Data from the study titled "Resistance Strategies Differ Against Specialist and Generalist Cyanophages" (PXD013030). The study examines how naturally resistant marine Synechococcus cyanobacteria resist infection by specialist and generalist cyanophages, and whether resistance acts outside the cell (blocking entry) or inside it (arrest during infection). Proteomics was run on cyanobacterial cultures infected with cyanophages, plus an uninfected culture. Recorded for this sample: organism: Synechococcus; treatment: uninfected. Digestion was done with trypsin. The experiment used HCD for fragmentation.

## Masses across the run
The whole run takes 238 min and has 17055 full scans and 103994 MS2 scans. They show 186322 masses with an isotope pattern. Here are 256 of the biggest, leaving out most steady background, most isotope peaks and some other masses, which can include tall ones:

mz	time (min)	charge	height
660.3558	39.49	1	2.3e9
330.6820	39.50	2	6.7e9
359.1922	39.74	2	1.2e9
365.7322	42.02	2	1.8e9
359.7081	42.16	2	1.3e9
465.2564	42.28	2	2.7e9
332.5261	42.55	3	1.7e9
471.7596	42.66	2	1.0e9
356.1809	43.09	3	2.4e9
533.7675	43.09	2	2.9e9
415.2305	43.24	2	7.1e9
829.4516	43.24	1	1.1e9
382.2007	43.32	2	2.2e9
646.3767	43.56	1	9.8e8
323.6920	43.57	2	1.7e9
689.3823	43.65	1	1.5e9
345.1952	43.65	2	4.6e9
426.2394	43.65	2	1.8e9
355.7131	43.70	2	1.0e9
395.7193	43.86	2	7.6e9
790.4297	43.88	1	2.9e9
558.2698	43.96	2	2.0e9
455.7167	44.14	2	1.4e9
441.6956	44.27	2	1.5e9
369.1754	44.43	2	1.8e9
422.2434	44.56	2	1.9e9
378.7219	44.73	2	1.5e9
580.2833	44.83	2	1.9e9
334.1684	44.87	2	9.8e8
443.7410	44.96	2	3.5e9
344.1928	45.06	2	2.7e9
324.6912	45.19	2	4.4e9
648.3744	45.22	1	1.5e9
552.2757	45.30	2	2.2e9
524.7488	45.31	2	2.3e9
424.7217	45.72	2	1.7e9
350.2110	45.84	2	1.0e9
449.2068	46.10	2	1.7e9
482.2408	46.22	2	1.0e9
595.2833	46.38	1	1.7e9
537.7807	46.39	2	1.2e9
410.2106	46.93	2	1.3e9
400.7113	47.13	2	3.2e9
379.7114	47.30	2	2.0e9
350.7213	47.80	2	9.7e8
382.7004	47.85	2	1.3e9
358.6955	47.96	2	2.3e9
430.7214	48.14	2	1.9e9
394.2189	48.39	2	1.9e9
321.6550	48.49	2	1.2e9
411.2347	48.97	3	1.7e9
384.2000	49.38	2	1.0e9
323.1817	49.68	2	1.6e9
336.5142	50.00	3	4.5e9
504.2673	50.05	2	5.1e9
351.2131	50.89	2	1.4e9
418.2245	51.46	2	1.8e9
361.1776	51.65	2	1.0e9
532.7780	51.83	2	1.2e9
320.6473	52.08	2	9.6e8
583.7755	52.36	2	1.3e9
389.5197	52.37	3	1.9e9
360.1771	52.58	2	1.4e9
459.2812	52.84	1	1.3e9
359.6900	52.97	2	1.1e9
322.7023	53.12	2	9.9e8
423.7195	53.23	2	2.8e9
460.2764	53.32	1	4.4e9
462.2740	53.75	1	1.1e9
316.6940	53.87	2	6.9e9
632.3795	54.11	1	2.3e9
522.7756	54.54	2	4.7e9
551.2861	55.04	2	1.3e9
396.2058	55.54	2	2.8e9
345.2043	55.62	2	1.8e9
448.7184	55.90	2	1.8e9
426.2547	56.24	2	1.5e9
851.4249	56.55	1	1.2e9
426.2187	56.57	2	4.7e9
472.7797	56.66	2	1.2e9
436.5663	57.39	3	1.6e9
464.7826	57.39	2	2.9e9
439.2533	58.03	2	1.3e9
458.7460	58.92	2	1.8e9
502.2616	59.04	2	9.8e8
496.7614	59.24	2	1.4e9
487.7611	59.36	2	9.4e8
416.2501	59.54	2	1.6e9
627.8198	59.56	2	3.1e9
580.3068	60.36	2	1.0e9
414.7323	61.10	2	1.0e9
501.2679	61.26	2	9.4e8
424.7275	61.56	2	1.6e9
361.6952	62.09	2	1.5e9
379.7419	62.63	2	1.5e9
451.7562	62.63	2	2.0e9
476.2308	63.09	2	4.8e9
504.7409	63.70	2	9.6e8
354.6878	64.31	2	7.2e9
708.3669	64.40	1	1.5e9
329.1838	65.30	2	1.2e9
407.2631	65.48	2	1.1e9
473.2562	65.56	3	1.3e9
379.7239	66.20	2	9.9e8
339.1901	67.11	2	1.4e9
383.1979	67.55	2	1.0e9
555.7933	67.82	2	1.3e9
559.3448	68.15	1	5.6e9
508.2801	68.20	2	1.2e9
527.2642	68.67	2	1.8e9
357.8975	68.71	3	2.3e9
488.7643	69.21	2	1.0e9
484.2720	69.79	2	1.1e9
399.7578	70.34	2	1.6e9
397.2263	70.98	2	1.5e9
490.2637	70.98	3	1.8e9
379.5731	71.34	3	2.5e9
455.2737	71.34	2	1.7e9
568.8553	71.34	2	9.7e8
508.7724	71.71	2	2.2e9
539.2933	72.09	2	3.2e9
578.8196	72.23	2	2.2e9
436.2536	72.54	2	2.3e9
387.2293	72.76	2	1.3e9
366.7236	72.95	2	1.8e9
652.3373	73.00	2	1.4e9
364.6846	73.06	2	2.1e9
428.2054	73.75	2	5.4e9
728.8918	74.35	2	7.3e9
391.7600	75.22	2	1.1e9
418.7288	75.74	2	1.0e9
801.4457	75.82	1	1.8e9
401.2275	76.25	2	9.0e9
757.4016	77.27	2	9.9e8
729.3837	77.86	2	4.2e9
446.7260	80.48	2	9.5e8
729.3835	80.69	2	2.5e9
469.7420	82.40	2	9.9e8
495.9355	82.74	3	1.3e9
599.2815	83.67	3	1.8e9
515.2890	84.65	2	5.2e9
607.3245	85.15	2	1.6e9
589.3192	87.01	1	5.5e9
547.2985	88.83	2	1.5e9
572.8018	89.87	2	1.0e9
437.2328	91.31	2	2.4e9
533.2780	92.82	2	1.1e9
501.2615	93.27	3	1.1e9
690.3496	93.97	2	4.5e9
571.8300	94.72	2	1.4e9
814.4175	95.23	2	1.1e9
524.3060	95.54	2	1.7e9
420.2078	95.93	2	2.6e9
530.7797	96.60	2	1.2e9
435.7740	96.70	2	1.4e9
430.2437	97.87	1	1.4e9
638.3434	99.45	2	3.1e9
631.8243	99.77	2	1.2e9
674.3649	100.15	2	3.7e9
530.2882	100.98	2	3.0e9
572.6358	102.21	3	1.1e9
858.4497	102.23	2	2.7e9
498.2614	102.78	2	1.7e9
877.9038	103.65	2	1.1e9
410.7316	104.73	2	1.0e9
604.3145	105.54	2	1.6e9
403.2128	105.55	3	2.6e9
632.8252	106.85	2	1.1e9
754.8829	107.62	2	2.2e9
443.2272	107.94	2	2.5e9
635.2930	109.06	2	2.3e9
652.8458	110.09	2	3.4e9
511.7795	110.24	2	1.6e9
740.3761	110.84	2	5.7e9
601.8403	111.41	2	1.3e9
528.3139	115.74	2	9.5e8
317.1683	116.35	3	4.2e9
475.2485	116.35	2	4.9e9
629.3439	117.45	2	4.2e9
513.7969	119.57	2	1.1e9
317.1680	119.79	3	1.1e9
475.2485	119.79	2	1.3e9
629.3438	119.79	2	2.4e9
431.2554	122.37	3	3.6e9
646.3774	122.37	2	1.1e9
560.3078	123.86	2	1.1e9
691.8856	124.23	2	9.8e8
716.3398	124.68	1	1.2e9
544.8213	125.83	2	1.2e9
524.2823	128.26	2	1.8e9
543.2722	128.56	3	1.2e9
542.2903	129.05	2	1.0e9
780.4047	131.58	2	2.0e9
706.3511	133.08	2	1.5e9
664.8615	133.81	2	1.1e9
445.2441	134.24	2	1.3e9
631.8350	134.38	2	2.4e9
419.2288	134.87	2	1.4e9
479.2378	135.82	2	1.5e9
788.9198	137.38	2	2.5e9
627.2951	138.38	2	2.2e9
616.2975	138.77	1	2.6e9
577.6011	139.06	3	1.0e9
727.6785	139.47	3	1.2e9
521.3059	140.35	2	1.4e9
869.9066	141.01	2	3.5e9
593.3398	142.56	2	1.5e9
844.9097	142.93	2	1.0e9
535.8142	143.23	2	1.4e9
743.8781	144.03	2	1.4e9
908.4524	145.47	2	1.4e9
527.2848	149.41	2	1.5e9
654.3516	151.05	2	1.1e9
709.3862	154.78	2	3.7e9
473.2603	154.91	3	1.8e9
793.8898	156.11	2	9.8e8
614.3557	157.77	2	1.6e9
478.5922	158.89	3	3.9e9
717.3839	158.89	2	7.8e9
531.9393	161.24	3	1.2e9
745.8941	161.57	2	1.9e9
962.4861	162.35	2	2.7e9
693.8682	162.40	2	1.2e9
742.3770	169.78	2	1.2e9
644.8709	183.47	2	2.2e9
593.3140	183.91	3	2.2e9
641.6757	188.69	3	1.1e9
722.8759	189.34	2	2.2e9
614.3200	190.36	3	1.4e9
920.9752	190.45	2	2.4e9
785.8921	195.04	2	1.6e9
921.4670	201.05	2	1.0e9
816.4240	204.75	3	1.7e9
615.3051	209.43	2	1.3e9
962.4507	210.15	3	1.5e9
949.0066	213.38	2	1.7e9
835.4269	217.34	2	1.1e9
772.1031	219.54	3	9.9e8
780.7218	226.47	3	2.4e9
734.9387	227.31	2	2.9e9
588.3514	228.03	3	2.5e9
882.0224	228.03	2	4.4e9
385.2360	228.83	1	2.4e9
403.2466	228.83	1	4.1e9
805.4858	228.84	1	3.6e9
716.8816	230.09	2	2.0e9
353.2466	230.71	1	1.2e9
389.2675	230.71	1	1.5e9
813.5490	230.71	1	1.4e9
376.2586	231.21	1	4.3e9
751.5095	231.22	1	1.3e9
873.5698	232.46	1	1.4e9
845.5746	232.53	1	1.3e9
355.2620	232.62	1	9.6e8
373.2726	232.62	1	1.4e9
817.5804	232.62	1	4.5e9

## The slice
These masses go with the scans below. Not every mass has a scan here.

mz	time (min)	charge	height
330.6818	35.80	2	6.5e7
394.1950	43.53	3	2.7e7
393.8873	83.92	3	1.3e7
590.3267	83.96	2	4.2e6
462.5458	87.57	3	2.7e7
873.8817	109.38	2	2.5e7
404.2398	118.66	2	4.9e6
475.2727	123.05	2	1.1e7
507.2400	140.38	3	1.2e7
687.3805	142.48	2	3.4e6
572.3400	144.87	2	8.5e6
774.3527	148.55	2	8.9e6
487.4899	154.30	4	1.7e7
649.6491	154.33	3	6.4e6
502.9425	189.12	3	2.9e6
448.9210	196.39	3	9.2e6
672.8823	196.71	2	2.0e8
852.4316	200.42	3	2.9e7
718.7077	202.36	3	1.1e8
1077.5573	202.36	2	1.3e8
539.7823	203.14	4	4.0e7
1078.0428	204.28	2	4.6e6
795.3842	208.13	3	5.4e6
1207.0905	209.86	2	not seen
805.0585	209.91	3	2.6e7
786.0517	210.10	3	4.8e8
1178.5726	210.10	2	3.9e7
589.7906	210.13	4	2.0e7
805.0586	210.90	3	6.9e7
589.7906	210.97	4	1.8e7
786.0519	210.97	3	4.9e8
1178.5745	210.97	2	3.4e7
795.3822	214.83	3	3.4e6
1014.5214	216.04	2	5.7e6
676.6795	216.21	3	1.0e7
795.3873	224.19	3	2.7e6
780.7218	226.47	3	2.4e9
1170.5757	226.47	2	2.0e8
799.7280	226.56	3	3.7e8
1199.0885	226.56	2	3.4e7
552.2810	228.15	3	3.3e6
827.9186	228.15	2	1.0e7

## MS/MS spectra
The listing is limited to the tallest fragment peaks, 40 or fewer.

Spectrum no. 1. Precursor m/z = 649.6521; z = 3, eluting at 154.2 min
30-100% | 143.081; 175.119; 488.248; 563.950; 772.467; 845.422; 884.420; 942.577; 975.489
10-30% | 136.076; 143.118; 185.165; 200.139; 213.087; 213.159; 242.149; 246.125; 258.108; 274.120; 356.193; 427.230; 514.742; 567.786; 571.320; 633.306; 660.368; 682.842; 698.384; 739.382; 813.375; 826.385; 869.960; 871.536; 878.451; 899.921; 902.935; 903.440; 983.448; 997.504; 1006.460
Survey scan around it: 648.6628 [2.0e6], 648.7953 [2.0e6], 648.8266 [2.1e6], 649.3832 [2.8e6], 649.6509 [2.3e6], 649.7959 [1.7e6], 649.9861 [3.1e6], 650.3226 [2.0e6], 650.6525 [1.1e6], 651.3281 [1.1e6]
Putative IDs:
1. AADPDLVMHLAAESHVDR, 0.99
Assignments:
y15^2: 845.422
y1: 175.119
y15^3: 563.950
y8: 884.420
b2: 143.081
y16^2 13C: 903.440
b3: 258.108
y9: 997.504
b11^2: 567.786
b8: 813.375
y12^2: 682.842
y13^2: 739.382
y16^2: 902.935
y11^2: 633.306

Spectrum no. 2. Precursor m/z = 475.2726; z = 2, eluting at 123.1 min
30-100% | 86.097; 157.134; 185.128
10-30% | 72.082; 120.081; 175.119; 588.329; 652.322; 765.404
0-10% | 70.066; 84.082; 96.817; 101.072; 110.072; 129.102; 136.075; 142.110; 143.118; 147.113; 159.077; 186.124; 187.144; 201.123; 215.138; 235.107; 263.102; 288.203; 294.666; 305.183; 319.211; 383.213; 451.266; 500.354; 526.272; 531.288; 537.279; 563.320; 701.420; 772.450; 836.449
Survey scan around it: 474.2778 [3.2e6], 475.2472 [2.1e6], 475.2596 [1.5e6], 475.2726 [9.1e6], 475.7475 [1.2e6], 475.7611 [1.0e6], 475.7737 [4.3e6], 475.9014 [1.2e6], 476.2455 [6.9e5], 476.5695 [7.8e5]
Putative IDs:
1. LALSM(+15.99)LTGK, 0.99
Assignments:
immonium L/I: 86.097
a2: 157.134
b2: 185.128
y7: 765.404
y6: 652.322
y7-CH4SO: 701.420
internal LT-CO: 187.144
y1-H2O: 129.102
y8: 836.449
y4-NH3^2: 201.123
immonium K-NH3: 84.082
internal TG: 159.077
y7^2: 383.213
y2-H2O: 186.124
y3: 305.183
internal LT: 215.138
y8-CH4SO: 772.450
y1: 147.113

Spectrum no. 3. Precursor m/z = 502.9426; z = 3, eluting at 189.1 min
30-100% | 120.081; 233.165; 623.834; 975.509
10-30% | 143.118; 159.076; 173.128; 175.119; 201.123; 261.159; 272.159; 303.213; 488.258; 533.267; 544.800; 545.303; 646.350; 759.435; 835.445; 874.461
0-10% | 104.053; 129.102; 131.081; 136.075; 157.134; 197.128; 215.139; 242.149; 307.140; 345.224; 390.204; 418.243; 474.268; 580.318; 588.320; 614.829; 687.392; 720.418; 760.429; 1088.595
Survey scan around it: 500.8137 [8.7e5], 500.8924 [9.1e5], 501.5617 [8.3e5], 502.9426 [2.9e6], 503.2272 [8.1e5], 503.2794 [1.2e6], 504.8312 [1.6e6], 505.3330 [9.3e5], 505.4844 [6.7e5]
Putative IDs:
1. FISAITDLLDDKR, 0.99
Assignments:
immonium F: 120.081
a2: 233.165
y8: 975.509
y11^2: 623.834
y2: 303.213
y7: 874.461
y8^2: 488.258
y1: 175.119
y5: 646.350
y6: 759.435
y9^2: 544.800
b2: 261.159
y4: 533.267
internal ISA: 272.159
internal IS: 201.123
internal SA: 159.076
internal IS-CO: 173.128
internal SA-CO: 131.081
internal IT: 215.139
y10^2: 580.318
y3: 418.243
y11-H2O^2: 614.829
y9: 1088.595
internal IT-H2O: 197.128

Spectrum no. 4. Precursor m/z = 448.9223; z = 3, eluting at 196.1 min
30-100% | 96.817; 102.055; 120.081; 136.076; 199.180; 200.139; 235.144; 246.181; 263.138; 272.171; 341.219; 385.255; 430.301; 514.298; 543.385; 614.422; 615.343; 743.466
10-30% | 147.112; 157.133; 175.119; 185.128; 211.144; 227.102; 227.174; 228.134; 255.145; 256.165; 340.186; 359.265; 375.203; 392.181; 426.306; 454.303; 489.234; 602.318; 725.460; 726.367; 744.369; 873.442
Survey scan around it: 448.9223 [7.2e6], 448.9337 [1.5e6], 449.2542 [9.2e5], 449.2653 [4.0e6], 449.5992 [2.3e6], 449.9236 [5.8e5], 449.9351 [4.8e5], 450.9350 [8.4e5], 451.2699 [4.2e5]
Putative IDs:
1. LLNLFETELPR, 0.99
Assignments:
immonium F: 120.081
immonium E: 102.055
b3: 341.219
y3: 385.255
y5: 615.343
y4: 514.298
y2: 272.171
a2: 199.180
y7-H2O: 873.442
b4: 454.303
internal ELP: 340.186
y1: 175.119
y2-NH3: 255.145
b2: 227.174
internal NLF: 375.203
a4: 426.306
Probably mixed in: VYEPLEAIALVK (3+), giving y1 147.112, y2 246.181, b2 263.138, y3 359.265, b3 392.181, y4 430.301, b4 489.234, y5 543.385, b5 602.318, y6 614.422, y7 743.466

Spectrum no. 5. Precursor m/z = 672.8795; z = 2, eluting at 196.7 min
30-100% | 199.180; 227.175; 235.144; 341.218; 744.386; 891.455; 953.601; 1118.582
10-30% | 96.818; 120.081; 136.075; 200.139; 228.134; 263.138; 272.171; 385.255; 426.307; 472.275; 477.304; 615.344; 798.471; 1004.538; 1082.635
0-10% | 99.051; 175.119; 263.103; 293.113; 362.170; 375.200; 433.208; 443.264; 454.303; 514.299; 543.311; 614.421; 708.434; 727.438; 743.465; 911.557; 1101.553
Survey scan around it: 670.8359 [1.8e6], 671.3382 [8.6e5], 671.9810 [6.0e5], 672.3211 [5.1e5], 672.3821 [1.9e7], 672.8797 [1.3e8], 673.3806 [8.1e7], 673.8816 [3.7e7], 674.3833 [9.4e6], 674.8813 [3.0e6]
The same neutral mass as scan 4, at another charge. Shared peaks include scan 4's b2, b3, b4, y1, y2, y3, y4 and y5.
Putative IDs:
1. LLNLFETELPR, 0.99
Assignments:
y7: 891.455
b3: 341.218
a2: 199.180
y9: 1118.582
y6: 744.386
b2: 227.175
y5: 615.344
y8: 1004.538
internal LN-CO: 200.139
y2: 272.171
internal LN: 228.134
y3: 385.255
immonium F: 120.081
a4: 426.307
b4: 454.303
y4: 514.299
internal NLF: 375.200
y9-NH3: 1101.553
y1: 175.119

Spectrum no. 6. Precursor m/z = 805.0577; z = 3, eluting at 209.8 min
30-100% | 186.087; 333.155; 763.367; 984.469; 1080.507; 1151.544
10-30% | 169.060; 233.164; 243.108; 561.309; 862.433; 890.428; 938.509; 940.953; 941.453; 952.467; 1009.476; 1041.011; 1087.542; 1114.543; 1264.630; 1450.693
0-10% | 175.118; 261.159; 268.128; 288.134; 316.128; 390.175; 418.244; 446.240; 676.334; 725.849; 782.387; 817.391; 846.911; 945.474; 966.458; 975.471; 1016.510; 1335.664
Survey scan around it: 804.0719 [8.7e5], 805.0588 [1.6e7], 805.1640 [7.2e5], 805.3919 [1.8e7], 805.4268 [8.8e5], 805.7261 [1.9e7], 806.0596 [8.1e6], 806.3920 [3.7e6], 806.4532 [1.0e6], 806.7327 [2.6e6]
Putative IDs:
1. GQFISTSEIDALAAM(+15.99)VSDSNK(+57.02)R, 0.70
2. none of these, 0.30
Assignments:
b2: 186.087
b3: 333.155
y18^2: 984.469
y10: 1151.544
y9: 1080.507
y6: 763.367
b2-NH3: 169.060
internal FI-CO: 233.164
y7: 862.433
y19^2: 1041.011
y8: 1009.476
y17^2 13C: 941.453
y20^2: 1114.543
y16^2: 890.428
y4: 561.309
y11: 1264.630
y13: 1450.693
y17^2: 940.953
y10-CH4SO: 1087.542
y18-CH4SO^2: 952.467
y12: 1335.664
y5: 676.334
y9-CH4SO: 1016.510
y14^2: 782.387
internal FI: 261.159
a4: 418.244
b3-NH3: 316.128
y1: 175.118
y18-H2O^2: 975.471
y15^2: 846.911
y13^2: 725.849
b4: 446.240
b9-H2O: 945.474

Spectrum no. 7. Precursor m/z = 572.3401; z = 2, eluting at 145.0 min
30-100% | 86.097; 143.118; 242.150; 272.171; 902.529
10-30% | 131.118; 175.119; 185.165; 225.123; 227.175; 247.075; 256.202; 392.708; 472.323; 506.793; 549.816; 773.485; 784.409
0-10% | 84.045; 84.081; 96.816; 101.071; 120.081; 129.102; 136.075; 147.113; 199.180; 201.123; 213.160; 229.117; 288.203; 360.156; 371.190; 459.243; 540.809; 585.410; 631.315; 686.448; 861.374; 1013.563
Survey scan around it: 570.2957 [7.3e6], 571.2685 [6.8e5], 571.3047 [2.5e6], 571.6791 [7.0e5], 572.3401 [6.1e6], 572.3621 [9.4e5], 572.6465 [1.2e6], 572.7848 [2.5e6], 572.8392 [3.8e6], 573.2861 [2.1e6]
Putative IDs:
1. LQESTLALLR, 0.99
Assignments:
immonium L/I: 86.097
y8: 902.529
b2: 242.150
y7: 773.485
y1: 175.119
b2-NH3: 225.123
y9-H2O^2: 506.793
internal LL: 227.175
y4: 472.323
y6: 686.448
y9-NH3: 1013.563
y5: 585.410
immonium Q: 101.071
b3: 371.190
y2: 288.203
internal LL-CO: 199.180
immonium E-H2O: 84.045

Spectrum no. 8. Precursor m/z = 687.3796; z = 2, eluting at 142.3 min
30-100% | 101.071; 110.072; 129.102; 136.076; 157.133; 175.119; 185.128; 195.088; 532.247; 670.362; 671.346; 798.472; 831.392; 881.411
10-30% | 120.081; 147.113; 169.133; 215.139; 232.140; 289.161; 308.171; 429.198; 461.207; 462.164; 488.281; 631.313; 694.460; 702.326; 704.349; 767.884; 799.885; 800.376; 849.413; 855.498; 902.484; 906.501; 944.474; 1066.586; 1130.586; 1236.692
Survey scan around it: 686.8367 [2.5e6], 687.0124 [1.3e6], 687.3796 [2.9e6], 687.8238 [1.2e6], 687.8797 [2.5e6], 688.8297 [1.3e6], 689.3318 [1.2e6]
Putative IDs:
1. HGLADADLPLPVR, 0.90
Assignments:
immonium H: 110.072
y1: 175.119
b2: 195.088
y6: 694.460
y12: 1236.692
b3: 308.171
y10: 1066.586
Probably mixed in: ELDALEAVAGDGGR (2+), giving y2 232.140, y3 289.161, b4 429.198, y5 461.207, y6 532.247, y7 631.313, y9 831.392, y10 944.474

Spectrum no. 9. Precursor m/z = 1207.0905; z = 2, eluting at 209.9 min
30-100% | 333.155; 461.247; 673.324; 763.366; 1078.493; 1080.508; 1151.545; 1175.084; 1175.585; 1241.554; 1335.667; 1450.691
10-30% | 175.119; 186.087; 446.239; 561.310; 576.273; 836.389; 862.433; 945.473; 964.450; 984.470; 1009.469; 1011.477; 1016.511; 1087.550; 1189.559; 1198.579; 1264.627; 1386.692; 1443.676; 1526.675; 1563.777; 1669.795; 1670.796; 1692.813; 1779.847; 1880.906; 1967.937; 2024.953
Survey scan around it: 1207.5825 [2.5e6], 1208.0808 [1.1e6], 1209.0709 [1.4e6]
Putative IDs:
1. GQFISTSEIDALAAM(+15.99)VSDSNK(+57.02)R, 0.70
2. none of these, 0.30
Assignments:
y10: 1151.545
precursor-CH4SO^2 13C: 1175.585
y9: 1080.508
b3: 333.155
y13: 1450.691
y6: 763.366
precursor-CH4SO^2: 1175.084
y12: 1335.667
b10: 1078.493
y4: 561.310
y18: 1967.937
y11: 1264.627
y8: 1009.469
y14: 1563.777
y7: 862.433
precursor-NH3^2: 1198.579
b2: 186.087
y16: 1779.847
y1: 175.119
y10-CH4SO: 1087.550
y18^2: 984.470
b14-H2O: 1386.692
y9-CH4SO: 1016.511
b4: 446.239
y15: 1692.813
b9-H2O: 945.473
y17: 1880.906

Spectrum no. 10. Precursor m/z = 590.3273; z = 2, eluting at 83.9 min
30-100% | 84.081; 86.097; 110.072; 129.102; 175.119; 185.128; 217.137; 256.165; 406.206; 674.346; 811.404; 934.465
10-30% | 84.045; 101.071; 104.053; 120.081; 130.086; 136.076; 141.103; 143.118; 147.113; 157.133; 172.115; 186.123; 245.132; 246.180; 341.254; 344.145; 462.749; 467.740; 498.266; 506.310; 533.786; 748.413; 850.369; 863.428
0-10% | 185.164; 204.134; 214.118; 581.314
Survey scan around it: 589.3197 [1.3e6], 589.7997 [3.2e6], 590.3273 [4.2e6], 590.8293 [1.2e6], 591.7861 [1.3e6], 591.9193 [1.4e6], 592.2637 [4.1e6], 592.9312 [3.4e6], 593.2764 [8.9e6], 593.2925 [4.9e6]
Putative IDs:
1. LAAIHGIEAER, 0.99
Assignments:
immonium L/I: 86.097
y7^2: 406.206
y7: 811.404
y6: 674.346
b3: 256.165
y1: 175.119
immonium H: 110.072
b2: 185.128
a2: 157.133
y10^2: 533.786
y9^2: 498.266
y8^2: 462.749
immonium E-H2O: 84.045
b5: 506.310

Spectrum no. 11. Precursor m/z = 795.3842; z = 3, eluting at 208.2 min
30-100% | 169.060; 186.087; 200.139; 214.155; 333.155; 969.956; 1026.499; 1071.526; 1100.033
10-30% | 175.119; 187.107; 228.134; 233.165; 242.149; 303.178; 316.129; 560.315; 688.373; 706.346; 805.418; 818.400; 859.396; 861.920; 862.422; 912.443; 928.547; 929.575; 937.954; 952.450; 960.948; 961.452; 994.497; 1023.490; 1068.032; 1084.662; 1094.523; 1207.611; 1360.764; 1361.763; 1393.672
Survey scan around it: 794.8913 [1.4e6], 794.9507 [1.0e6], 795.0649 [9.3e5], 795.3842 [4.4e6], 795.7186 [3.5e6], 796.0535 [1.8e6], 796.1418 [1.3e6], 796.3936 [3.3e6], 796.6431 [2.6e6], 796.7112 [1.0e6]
Putative IDs:
1. GQFIS(+27.99)TSEIDALAAM(+15.99)VSDSNKR, 0.85
2. none of these, 0.15
Assignments:
b2: 186.087
y18^2: 969.956
b3: 333.155
y19^2: 1026.499
y20^2: 1100.033
b2-NH3: 169.060
y10: 1094.523
y9: 1023.490
y18-H2O^2 13C: 961.452
y1: 175.119
y18-CH4SO^2: 937.954
y6: 706.346
y18-H2O^2: 960.948
y17^2: 912.443
y16^2 13C: 862.422
y13: 1393.672
y8: 952.450
y19-CH4SO^2: 994.497
y11: 1207.611
y15^2: 818.400
internal VS: 187.107
y7: 805.418
y16^2: 861.920
b3-NH3: 316.129
y20-CH4SO^2: 1068.032

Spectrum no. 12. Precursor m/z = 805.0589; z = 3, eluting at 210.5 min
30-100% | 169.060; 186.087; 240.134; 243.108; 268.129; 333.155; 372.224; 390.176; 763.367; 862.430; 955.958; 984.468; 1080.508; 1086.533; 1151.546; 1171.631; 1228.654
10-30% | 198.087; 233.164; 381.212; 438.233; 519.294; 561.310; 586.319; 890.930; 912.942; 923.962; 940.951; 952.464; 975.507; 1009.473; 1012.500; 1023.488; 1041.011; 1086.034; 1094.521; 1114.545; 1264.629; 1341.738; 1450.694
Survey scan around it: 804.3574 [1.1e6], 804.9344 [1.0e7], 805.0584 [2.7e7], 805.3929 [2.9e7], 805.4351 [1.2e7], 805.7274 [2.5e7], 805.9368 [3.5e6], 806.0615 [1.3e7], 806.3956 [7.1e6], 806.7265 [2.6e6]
Relative to scan 11, the neutral mass is about 29.02 Da heavier. Recurring here: that scan's b2 and b3. Shifted by that mass, divided by the ion's charge: that scan's y18^2 to 984.468, y19^2 to 1041.011, y20^2 to 1114.545.
Putative IDs:
1. GQFISTSEIDALAAM(+15.99)VSDSNK(+57.02)R, 0.70
2. none of these, 0.30
Assignments:
b2: 186.087
b3: 333.155
y18^2: 984.468
y7: 862.430
y10: 1151.546
b2-NH3: 169.060
y9: 1080.508
y6: 763.367
y8: 1009.473
y20^2: 1114.545
y18-CH4SO^2: 952.464
y13: 1450.694
y17^2: 940.951
y19^2: 1041.011
y4: 561.310
y11: 1264.629

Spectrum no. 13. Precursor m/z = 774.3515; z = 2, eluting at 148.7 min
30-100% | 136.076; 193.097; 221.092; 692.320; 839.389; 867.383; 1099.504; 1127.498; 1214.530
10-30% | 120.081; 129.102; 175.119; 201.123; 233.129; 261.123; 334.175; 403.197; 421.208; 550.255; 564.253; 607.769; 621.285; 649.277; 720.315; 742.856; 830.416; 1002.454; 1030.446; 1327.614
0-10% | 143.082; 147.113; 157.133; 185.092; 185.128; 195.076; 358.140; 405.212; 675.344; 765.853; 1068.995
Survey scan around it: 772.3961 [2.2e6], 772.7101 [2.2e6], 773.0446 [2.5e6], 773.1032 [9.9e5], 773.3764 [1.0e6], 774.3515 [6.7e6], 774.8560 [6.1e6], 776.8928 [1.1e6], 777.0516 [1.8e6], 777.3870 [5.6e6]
Putative IDs:
1. GYISPYFAT(+27.99)DTER, 0.80
2. GYISPYFATDT(+27.99)ER, 0.05
3. none of these, 0.15
Same sequence; the site is what is uncertain.
Assignments, taking the likeliest candidate:
y10: 1214.530
y9: 1127.498
b2: 221.092
a2: 193.097
immonium Y: 136.076
y7: 867.383
b3: 334.175
y9^2: 564.253
y1: 175.119
y6: 720.315
internal IS: 201.123
internal PY-CO: 233.129
internal PY: 261.123
b4: 421.208
y11: 1327.614
y8: 1030.446
immonium F: 120.081
y5: 649.277
b4-H2O: 403.197
y10^2: 607.769
y3: 405.212
internal SP: 185.092

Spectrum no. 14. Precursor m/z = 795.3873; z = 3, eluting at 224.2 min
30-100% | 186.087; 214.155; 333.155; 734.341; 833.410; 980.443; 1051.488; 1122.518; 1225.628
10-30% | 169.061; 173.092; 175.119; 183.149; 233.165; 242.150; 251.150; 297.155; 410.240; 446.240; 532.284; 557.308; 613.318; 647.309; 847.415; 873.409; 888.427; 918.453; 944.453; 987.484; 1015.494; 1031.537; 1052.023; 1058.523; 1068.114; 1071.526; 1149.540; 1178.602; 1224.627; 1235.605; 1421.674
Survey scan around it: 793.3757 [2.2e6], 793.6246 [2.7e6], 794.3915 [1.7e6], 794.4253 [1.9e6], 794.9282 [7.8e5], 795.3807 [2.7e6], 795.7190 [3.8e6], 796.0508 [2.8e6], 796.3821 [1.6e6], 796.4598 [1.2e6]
The same precursor as scan 11, but 16 min later. A modification may sit on another residue here, which would move the fragments between the two sites. Shared peaks include scan 11's b2, b3 and y1.
Putative IDs:
1. GQFISTSEIDALAAM(+15.99)VSDSNK(+27.99)R, 0.80
2. GQFISTSEIDALAAM(+15.99)VSDS(+27.99)NKR, 0.05
Same sequence; the site is what is uncertain.
Assignments, taking the likeliest candidate:
y6: 734.341
b2: 186.087
b3: 333.155
y7: 833.410
y9: 1051.488
y10: 1122.518
y8: 980.443
y5: 647.309
y1: 175.119
y4: 532.284
b2-NH3: 169.061
y9-CH4SO: 987.484
b4: 446.240
b11: 1149.540
y10-CH4SO: 1058.523
y11: 1235.605
y13: 1421.674

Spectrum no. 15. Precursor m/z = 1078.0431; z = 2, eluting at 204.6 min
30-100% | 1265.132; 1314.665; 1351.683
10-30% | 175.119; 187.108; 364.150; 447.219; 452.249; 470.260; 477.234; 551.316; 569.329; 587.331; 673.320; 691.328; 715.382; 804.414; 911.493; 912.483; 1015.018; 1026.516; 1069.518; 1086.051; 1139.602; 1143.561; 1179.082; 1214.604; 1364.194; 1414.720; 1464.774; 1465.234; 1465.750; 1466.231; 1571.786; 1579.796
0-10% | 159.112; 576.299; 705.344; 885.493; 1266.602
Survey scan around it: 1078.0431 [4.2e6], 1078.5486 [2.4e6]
Putative IDs:
1. AEYLVDLPDIN(+0.98)PSPVDLQR, 0.65
2. AEYLVDLPDINPSPVDLQ(+0.98)R, 0.20
3. none of these, 0.15
Same sequence; the site is what is uncertain.
Assignments, taking the likeliest candidate:
y12: 1351.683
y8: 911.493
b3: 364.150
y14: 1579.796
b4: 477.234
y9: 1026.516
b6: 691.328
y13: 1464.774
b7: 804.414
y10: 1139.602
y1: 175.119
b6-H2O: 673.320
b5: 576.299

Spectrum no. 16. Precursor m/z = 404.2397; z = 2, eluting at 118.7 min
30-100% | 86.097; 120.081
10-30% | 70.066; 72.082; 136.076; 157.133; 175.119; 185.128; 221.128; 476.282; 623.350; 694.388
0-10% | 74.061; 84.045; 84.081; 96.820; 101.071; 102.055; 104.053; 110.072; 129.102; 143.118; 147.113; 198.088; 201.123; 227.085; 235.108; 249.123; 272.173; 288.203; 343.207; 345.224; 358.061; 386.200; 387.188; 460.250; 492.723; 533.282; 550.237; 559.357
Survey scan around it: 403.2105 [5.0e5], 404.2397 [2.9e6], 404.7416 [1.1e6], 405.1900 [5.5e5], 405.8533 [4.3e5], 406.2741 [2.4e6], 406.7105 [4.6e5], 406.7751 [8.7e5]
Putative IDs:
1. IAFSLTR, 0.85
2. LASTFLR, 0.05
Different peptides fit this precursor.
Assignments, taking the likeliest candidate:
immonium L/I: 86.097
immonium F: 120.081
y5: 623.350
a2: 157.133
y1: 175.119
b2: 185.128
y4: 476.282
y6: 694.388
internal SL: 201.123
immonium T: 74.061
internal FS: 235.108

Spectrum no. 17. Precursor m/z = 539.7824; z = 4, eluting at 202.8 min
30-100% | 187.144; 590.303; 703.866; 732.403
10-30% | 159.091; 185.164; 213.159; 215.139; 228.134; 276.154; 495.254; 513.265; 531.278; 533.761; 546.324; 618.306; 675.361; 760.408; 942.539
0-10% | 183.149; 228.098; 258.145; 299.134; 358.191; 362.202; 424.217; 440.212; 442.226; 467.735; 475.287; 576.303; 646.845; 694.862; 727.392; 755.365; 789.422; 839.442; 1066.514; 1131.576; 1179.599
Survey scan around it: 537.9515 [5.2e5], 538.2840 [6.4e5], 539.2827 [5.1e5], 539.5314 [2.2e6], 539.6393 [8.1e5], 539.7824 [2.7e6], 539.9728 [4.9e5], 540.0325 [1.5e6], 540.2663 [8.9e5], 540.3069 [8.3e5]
Putative IDs:
1. AEYLVDLPDINPSPVDLQR with an M+2 precursor, 0.35
2. none of these, 0.65
Assignments:
y13^2: 732.403
y9^2: 513.265
y4: 531.278
b5: 576.303
y15^2: 839.442

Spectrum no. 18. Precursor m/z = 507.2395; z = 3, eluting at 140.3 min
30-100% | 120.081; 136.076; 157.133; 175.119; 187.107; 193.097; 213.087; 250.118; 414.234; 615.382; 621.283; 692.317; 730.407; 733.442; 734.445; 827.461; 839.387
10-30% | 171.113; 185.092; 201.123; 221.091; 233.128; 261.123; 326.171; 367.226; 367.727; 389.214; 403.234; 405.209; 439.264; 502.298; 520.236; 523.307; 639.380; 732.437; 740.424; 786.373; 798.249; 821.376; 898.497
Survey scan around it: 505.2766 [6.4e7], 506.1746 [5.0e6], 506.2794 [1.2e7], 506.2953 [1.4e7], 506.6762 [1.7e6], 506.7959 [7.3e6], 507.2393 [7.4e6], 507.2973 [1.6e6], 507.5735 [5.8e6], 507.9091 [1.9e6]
Putative IDs:
1. GYISPYFATDTER, 0.99
Assignments:
immonium Y: 136.076
immonium F: 120.081
a2: 193.097
y1: 175.119
y5: 621.283
y6: 692.317
y7: 839.387
y3: 405.209
y4: 520.236
y7-H2O: 821.376
b2: 221.091

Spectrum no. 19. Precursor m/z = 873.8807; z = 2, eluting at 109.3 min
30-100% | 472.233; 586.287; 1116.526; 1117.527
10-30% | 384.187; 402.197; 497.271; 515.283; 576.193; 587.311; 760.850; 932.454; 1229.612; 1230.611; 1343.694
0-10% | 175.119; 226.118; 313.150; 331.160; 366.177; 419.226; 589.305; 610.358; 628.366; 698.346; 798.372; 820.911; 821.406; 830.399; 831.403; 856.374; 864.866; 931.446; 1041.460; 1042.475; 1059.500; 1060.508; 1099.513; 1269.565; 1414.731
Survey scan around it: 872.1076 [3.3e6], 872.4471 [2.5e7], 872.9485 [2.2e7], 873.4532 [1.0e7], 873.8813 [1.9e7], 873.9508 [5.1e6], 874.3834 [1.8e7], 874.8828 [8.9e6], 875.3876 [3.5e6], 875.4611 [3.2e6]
Putative IDs:
1. (-17.03)-QDYADIDGAPEERER, 0.90
Assignments:
y8^2: 472.233
y10^2: 586.287
y13^2: 760.850
b5: 576.193
y1: 175.119
y6-NH3: 798.372
y4: 589.305
y9-NH3: 1041.460
internal GAP: 226.118
y11-NH3: 1269.565

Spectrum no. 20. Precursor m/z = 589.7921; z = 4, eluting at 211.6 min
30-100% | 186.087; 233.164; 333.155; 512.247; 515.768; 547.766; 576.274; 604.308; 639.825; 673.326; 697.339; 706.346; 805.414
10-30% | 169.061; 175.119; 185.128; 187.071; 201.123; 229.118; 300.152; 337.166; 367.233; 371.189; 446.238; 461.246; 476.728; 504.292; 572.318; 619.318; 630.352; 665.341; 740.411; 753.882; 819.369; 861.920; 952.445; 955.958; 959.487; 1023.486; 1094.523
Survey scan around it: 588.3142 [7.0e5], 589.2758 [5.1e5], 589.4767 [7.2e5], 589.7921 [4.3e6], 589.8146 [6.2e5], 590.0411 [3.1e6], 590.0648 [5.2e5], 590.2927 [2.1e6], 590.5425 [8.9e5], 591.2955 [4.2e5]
Relative to scan 11, the neutral mass is about 27.99 Da lighter. Recurring here: that scan's b3, y1, y6, y7, y8, y9, y10 and y16^2. Moved by the same mass, divided by the ion's charge: that scan's y18^2 to 955.958.
Putative IDs:
1. GQFISTSEIDALAAM(+15.99)VSDSNKR, 0.99
Assignments:
y13^2: 697.339
y10^2: 547.766
b2: 186.087
y6: 706.346
y12^2: 639.825
y11^2: 604.308
b3: 333.155
y7: 805.414
y9^2: 512.247
y10-CH4SO^2: 515.768
y13-CH4SO^2: 665.341
b2-NH3: 169.061
y14^2: 753.882
b4: 446.238
y10: 1094.523
y9: 1023.486
y18^2: 955.958
y8: 952.445
y4: 504.292
y8^2: 476.728
y1: 175.119
internal AL: 185.128
y16^2: 861.920
internal ID: 229.118
internal DA: 187.071
internal IS: 201.123
y9-CH4SO: 959.487
y5: 619.318

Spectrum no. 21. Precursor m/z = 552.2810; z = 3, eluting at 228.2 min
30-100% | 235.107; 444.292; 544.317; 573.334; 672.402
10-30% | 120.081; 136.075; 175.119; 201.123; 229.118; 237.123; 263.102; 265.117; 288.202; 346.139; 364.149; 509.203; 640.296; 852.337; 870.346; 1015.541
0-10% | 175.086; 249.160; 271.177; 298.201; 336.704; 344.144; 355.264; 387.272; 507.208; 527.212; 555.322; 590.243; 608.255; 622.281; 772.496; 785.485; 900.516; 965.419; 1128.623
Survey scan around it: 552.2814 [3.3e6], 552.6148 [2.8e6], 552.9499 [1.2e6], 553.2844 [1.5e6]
Putative IDs:
1. DFTYIDDIVEGVLR, 0.99
Assignments:
y5: 573.334
y4: 444.292
y6: 672.402
a2: 235.107
y1: 175.119
internal TY-CO: 237.123
immonium F: 120.081
y9: 1015.541
b4-H2O: 509.203
b2: 263.102
b3-H2O: 346.139
internal ID-CO: 201.123
internal ID: 229.118
immonium Y: 136.075
b3: 364.149
y2: 288.202
internal TY: 265.117
b5: 640.296
b7: 870.346
b7-H2O: 852.337
b4: 527.212
internal YIDD: 507.208
y10: 1128.623
b8-H2O: 965.419
internal IDD: 344.144
y5-H2O: 555.322
y7: 785.485
y8: 900.516
y3: 387.272
y2-NH3: 271.177
y6^2: 336.704
b5-H2O: 622.281

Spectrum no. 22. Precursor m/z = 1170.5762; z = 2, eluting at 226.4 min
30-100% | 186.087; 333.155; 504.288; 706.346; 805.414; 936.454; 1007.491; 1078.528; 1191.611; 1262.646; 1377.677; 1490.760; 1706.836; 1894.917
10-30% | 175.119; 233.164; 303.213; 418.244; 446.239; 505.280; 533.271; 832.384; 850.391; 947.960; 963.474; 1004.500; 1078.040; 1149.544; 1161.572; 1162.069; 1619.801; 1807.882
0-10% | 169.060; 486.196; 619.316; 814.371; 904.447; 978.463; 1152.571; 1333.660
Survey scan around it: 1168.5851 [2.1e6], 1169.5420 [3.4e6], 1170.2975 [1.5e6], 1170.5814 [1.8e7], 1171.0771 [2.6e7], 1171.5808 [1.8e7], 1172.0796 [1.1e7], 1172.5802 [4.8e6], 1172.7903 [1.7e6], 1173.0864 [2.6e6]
Against scan 20, this peptide measures about 16.00 Da lighter. Shared peaks include scan 20's b2, b3, b4, y1, y4, y5, y6 and y7. Moved by the same mass, divided by the ion's charge: scan 20's y8 to 936.454, y9 to 1007.491, y10 to 1078.528, y18^2 to 947.960.
Putative IDs:
1. GQFISTSEIDALAAMVSDSNKR, 0.99
Assignments:
y10: 1078.528
b3: 333.155
y13: 1377.677
y9: 1007.491
y18: 1894.917
y6: 706.346
b2: 186.087
y14: 1490.760
y8: 936.454
y16: 1706.836
y4: 504.288
y7: 805.414
y11: 1191.611
y2: 303.213
precursor-NH3^2: 1162.069
y15: 1619.801
y17: 1807.882
y1: 175.119
b4: 446.239
y18^2: 947.960
precursor-H2O^2: 1161.572
b11: 1149.544
a4: 418.244
y19^2: 1004.500
b8: 850.391
y20^2: 1078.040
b5: 533.271
b9: 963.474
b8-H2O: 832.384
y5: 619.316
b2-NH3: 169.060
b13: 1333.660
y17^2: 904.447

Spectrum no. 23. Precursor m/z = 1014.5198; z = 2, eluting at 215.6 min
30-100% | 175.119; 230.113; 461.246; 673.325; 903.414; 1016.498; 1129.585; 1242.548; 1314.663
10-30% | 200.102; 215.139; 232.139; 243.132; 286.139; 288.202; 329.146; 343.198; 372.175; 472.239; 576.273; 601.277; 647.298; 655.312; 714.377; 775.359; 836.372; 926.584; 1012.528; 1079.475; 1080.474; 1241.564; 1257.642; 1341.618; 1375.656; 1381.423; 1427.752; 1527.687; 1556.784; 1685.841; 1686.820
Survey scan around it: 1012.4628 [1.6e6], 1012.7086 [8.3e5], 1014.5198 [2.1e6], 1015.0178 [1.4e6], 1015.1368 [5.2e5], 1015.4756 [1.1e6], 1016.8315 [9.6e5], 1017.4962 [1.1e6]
Putative IDs:
1. TQLEELGQLLQQDEDLR, 0.99
Assignments:
y11: 1314.663
b2: 230.113
y7: 903.414
y8: 1016.498
y9: 1129.585
y1: 175.119
y2: 288.202
y12: 1427.752
y6: 775.359
b3: 343.198
internal LEE: 372.175
y10: 1257.642
y14: 1685.841
y13: 1556.784
y5: 647.298
b5: 601.277
b9: 1012.528
b4: 472.239
internal LE-CO: 215.139
internal LE: 243.132

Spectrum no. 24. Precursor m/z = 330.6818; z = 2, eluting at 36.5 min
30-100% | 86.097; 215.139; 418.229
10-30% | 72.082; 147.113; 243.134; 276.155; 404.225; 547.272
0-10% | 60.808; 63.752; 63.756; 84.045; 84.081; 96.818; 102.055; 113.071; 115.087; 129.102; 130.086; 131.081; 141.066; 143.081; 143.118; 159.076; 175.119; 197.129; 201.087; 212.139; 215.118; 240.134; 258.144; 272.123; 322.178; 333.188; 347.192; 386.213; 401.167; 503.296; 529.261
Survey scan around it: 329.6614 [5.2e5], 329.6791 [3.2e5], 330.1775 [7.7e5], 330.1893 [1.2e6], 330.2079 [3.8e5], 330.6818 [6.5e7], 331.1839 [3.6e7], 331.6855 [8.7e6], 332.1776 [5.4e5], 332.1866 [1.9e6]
Putative IDs: unassigned

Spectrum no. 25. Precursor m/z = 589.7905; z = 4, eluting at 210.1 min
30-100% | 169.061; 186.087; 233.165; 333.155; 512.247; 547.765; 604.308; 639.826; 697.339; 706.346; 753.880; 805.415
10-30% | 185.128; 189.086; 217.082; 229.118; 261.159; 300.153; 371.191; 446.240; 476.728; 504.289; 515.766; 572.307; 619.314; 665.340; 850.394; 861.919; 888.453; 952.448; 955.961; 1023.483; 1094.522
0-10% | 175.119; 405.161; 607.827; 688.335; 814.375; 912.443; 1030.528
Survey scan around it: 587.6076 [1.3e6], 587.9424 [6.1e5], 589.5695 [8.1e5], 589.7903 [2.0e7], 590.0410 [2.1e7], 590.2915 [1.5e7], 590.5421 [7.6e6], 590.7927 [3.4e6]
Same precursor as scan 20. The peaks in common include scan 20's y10, y10^2, y11^2, y12^2, y13^2, y14^2, y16^2 and y18^2.
Putative IDs:
1. GQFISTSEIDALAAM(+15.99)VSDSNKR, 0.99
Assignments:
y13^2: 697.339
y10^2: 547.765
b2: 186.087
b3: 333.155
y6: 706.346
y11^2: 604.308
y12^2: 639.826
y7: 805.415
y9^2: 512.247
internal FI-CO: 233.165
b2-NH3: 169.061
y14^2: 753.880
y13-CH4SO^2: 665.340
y9: 1023.483
y8: 952.448
y4: 504.289
internal IDA: 300.153
y10: 1094.522
y18^2: 955.961
y8^2: 476.728
y10-CH4SO^2: 515.766
b8: 850.394
b4: 446.240
y16^2: 861.919
y8-CH4SO: 888.453
internal DALA: 371.191
y5: 619.314
internal ST: 189.086
internal SE: 217.082
y11-CH4SO^2: 572.307
internal AL: 185.128
internal ID: 229.118
internal FI: 261.159
internal STSE: 405.161
y1: 175.119
y12-CH4SO^2: 607.827
y10-CH4SO: 1030.528
y6-H2O: 688.335
y17^2: 912.443

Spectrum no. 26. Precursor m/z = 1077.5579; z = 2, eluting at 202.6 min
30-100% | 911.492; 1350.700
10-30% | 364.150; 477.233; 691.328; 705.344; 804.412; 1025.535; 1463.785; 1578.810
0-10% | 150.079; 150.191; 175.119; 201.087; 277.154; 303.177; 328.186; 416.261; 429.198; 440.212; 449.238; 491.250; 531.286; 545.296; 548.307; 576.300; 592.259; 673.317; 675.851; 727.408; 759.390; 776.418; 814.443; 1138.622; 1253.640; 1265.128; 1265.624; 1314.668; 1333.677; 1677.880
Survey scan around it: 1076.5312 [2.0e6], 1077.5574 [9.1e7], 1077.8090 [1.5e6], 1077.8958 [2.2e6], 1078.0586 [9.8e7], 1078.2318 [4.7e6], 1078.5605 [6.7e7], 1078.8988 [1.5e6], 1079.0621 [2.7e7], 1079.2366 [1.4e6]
Putative IDs:
1. AEYLVDLPDINPSPVDLQR, 0.99
Assignments:
y12: 1350.700
y8: 911.492
b3: 364.150
y14: 1578.810
y9: 1025.535
b4: 477.233
b6: 691.328
b7: 804.412
y13: 1463.785
y10: 1138.622
y6: 727.408
y3: 416.261
b5: 576.300
y15: 1677.880
internal YLVD: 491.250
a4: 449.238
b2: 201.087
y4: 531.286
b6-H2O: 673.317
internal YL: 277.154
internal LVD: 328.186
a5: 548.307
a7: 776.418
y11: 1253.640
y12^2: 675.851
y1: 175.119
y2: 303.177
y12-NH3: 1333.677
internal PDIN: 440.212
y7: 814.443

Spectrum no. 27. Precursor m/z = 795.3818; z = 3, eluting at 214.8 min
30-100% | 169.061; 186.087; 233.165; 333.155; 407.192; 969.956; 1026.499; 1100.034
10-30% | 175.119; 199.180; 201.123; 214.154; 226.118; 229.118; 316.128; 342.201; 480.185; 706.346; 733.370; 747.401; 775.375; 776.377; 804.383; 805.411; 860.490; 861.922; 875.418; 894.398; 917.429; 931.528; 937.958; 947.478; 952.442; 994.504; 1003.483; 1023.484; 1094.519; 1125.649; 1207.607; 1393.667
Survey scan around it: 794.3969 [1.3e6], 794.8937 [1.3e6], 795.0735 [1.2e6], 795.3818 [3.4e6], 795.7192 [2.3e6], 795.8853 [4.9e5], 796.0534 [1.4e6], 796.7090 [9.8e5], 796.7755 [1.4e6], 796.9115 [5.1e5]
Same precursor as scan 11, but 7 min later. Shared peaks include that scan's y9, y10, y11, y13, y16^2, y18^2, y19^2 and y20^2.
Putative IDs:
1. GQFIS(+27.99)TSEIDALAAM(+15.99)VSDSNKR, 0.50
2. GQFIST(+27.99)SEIDALAAM(+15.99)VSDSNKR, 0.35
3. none of these, 0.15
Same sequence; the site is what is uncertain.
Assignments, taking the likeliest candidate:
b2: 186.087
y18^2: 969.956
b3: 333.155
y20^2: 1100.034
y19^2: 1026.499
b2-NH3: 169.061
internal IS(+27.99)-CO: 201.123
y10: 1094.519
y9: 1023.484
y1: 175.119
internal IS(+27.99): 229.118
y18-CH4SO^2: 937.958
y21^3: 776.377
y6: 706.346
y19-CH4SO^2: 994.504
y16^2: 861.922
y13: 1393.667
y8: 952.442
y11: 1207.607
b3-NH3: 316.128
y7: 805.411

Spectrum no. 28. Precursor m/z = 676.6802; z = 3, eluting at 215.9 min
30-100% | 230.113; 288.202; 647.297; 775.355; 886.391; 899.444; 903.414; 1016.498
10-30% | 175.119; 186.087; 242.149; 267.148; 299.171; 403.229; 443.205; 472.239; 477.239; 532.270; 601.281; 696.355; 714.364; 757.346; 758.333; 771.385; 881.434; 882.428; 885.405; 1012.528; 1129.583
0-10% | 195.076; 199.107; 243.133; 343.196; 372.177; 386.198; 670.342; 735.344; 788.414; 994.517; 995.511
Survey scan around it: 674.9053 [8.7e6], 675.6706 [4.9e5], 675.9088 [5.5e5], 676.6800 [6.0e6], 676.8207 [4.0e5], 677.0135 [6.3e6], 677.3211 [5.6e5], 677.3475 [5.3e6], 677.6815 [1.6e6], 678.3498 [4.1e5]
Same neutral mass as scan 23, in a different charge state and at about the same time. Shared peaks include scan 23's b9, y1, y2, y5, y6, y7, y8 and y9.
Putative IDs:
1. TQLEELGQLLQQDEDLR, 0.99
Assignments:
y7: 903.414
y6: 775.355
y2: 288.202
y8: 1016.498
b8: 899.444
y5: 647.297
y7-NH3: 886.391
b2: 230.113
b9: 1012.528
b6: 714.364
b5: 601.281
y4: 532.270
y7-H2O: 885.405
y9: 1129.583
y7-H2O^2: 443.205
y6-NH3: 758.333
internal GQ: 186.087
y1: 175.119
internal QL: 242.149
internal LGQ: 299.171
b4: 472.239
b8-H2O: 881.434
y3: 403.229
b7: 771.385
y6-H2O: 757.346
b6-H2O: 696.355
internal LEE: 372.177
b9-NH3: 995.511
b3: 343.196
internal LE: 243.133
b9-H2O: 994.517
y3-NH3: 386.198

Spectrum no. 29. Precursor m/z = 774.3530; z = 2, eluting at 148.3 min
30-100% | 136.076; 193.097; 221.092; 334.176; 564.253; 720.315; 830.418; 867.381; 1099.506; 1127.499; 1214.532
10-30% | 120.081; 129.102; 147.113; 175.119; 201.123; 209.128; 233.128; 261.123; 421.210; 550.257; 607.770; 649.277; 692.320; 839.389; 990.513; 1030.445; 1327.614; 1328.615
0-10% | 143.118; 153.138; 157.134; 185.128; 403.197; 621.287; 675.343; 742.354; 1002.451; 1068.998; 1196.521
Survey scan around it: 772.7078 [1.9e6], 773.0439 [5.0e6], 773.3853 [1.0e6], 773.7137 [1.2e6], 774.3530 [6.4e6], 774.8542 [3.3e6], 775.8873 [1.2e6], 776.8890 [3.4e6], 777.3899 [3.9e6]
Putative IDs:
1. GYISPYFATDT(+27.99)ER, 0.45
2. GYISPYFAT(+27.99)DTER, 0.45
3. none of these, 0.10
Same sequence; the site is what is uncertain.
Assignments, taking the likeliest candidate:
y9: 1127.499
y10: 1214.532
b2: 221.092
a2: 193.097
immonium Y: 136.076
y9^2: 564.253
y7: 867.381
y6: 720.315
b3: 334.176
internal IS: 201.123
y1: 175.119
internal PY-CO: 233.128
internal PY: 261.123
b4: 421.210
y8: 1030.445
y10^2: 607.770
y5: 649.277
immonium F: 120.081
y11 13C: 1328.615
y11: 1327.614
b4-H2O: 403.197
y10-H2O: 1196.521

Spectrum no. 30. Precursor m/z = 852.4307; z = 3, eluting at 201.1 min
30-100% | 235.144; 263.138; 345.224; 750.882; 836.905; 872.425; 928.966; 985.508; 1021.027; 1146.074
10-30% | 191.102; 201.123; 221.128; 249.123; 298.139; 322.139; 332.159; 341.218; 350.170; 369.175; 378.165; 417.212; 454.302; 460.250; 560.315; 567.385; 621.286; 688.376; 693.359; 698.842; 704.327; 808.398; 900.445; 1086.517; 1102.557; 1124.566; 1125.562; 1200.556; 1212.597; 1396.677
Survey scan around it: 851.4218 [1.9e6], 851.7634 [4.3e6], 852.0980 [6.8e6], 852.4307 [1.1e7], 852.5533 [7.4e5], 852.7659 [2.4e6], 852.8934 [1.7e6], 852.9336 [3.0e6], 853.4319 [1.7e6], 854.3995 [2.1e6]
Putative IDs:
1. YVSYALLAGDASVLQDRC(+57.02)LN(+0.98)GLR, 0.60
2. none of these, 0.40
Assignments:
a2: 235.144
y3: 345.224
b2: 263.138
internal SYA: 322.139
b3: 350.170
b3-H2O: 332.159
y4: 460.250
internal VLQ: 341.218
b11: 1124.566

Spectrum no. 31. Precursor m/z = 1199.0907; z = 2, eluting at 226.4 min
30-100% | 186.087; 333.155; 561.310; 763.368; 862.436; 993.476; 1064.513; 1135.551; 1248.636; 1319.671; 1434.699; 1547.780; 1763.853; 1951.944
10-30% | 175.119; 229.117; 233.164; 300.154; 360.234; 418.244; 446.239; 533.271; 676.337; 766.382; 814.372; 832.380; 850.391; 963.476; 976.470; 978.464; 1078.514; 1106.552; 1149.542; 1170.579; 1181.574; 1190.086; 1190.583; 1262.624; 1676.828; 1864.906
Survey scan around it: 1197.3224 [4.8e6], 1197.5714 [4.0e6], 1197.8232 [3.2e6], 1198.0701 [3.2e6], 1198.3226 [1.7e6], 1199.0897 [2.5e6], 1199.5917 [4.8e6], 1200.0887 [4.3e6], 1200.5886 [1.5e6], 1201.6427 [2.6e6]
Against scan 22, the neutral mass is about 57.03 Da heavier. Shared peaks include scan 22's b2, b3, b4, b5, b8, b9, b11 and y1. Shifted by that mass: that scan's y2 to 360.234, y4 to 561.310, y5 to 676.337, y6 to 763.368, y7 to 862.436.
Putative IDs:
1. GQFISTSEIDALAAMVSDSNK(+57.02)R, 0.90
Assignments:
y10: 1135.551
b3: 333.155
y9: 1064.513
y6: 763.368
y13: 1434.699
y8: 993.476
b2: 186.087
y7: 862.436
y12: 1319.671
y18: 1951.944
y4: 561.310
y11: 1248.636
y14: 1547.780
y16: 1763.853
y1: 175.119
y15: 1676.828
y17: 1864.906
precursor-NH3^2: 1190.583
internal IDA: 300.154
b4: 446.239
y5: 676.337
y20^2: 1106.552
y18^2: 976.470
b11: 1149.542
b8: 850.391
b5: 533.271
a4: 418.244
b12: 1262.624
b8-H2O: 832.380
precursor-H2O^2: 1190.086
b9: 963.476
y21^2: 1170.579
internal ID: 229.117
y2: 360.234

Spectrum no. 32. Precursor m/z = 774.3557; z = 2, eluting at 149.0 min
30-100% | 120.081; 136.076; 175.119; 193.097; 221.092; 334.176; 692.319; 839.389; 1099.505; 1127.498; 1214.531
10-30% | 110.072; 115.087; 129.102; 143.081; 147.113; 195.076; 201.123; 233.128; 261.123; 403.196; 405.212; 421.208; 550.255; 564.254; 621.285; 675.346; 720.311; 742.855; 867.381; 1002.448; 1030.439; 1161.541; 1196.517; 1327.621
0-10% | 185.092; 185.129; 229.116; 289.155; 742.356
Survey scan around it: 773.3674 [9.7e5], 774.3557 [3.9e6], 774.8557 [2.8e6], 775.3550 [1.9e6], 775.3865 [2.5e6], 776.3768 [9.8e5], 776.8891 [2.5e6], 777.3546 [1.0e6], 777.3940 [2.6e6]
Putative IDs: unidentified

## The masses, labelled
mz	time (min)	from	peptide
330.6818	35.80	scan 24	unassigned
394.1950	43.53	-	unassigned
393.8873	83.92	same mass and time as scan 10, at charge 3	LAAIHGIEAER
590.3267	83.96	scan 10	LAAIHGIEAER
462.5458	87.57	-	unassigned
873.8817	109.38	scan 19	(-17.03)-QDYADIDGAPEERER
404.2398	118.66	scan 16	IAFSLTR
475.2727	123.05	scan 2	LALSM(+15.99)LTGK
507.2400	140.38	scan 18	GYISPYFATDTER
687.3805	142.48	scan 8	HGLADADLPLPVR
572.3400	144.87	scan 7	LQESTLALLR
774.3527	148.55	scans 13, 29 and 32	GYISPYFAT(+27.99)DTER (site uncertain)
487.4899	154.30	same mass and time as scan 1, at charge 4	AADPDLVMHLAAESHVDR
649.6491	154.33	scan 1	AADPDLVMHLAAESHVDR
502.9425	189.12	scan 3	FISAITDLLDDKR
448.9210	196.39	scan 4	LLNLFETELPR
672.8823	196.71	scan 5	LLNLFETELPR
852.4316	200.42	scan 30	YVSYALLAGDASVLQDRC(+57.02)LN(+0.98)GLR (uncertain)
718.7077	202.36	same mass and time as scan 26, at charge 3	AEYLVDLPDINPSPVDLQR
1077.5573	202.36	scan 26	AEYLVDLPDINPSPVDLQR
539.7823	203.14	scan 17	AEYLVDLPDINPSPVDLQR with an M+2 precursor (only a guess)
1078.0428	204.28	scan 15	AEYLVDLPDIN(+0.98)PSPVDLQR (site uncertain)
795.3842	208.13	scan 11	GQFIS(+27.99)TSEIDALAAM(+15.99)VSDSNKR
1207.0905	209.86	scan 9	GQFISTSEIDALAAM(+15.99)VSDSNK(+57.02)R (uncertain)
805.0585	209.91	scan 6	GQFISTSEIDALAAM(+15.99)VSDSNK(+57.02)R (uncertain)
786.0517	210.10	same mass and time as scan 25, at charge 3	GQFISTSEIDALAAM(+15.99)VSDSNKR
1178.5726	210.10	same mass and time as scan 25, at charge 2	GQFISTSEIDALAAM(+15.99)VSDSNKR
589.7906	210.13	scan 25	GQFISTSEIDALAAM(+15.99)VSDSNKR
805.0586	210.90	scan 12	GQFISTSEIDALAAM(+15.99)VSDSNK(+57.02)R (uncertain)
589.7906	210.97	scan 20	GQFISTSEIDALAAM(+15.99)VSDSNKR
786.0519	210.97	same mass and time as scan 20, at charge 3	GQFISTSEIDALAAM(+15.99)VSDSNKR
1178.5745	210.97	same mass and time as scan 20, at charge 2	GQFISTSEIDALAAM(+15.99)VSDSNKR
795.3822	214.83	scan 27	GQFIS(+27.99)TSEIDALAAM(+15.99)VSDSNKR (site uncertain)
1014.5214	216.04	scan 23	TQLEELGQLLQQDEDLR
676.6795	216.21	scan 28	TQLEELGQLLQQDEDLR
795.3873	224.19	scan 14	GQFISTSEIDALAAM(+15.99)VSDSNK(+27.99)R (site uncertain)
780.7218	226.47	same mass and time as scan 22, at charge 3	GQFISTSEIDALAAMVSDSNKR
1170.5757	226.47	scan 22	GQFISTSEIDALAAMVSDSNKR
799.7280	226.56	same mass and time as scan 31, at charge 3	GQFISTSEIDALAAMVSDSNK(+57.02)R
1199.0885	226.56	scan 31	GQFISTSEIDALAAMVSDSNK(+57.02)R
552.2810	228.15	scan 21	DFTYIDDIVEGVLR
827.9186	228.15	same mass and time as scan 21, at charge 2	DFTYIDDIVEGVLR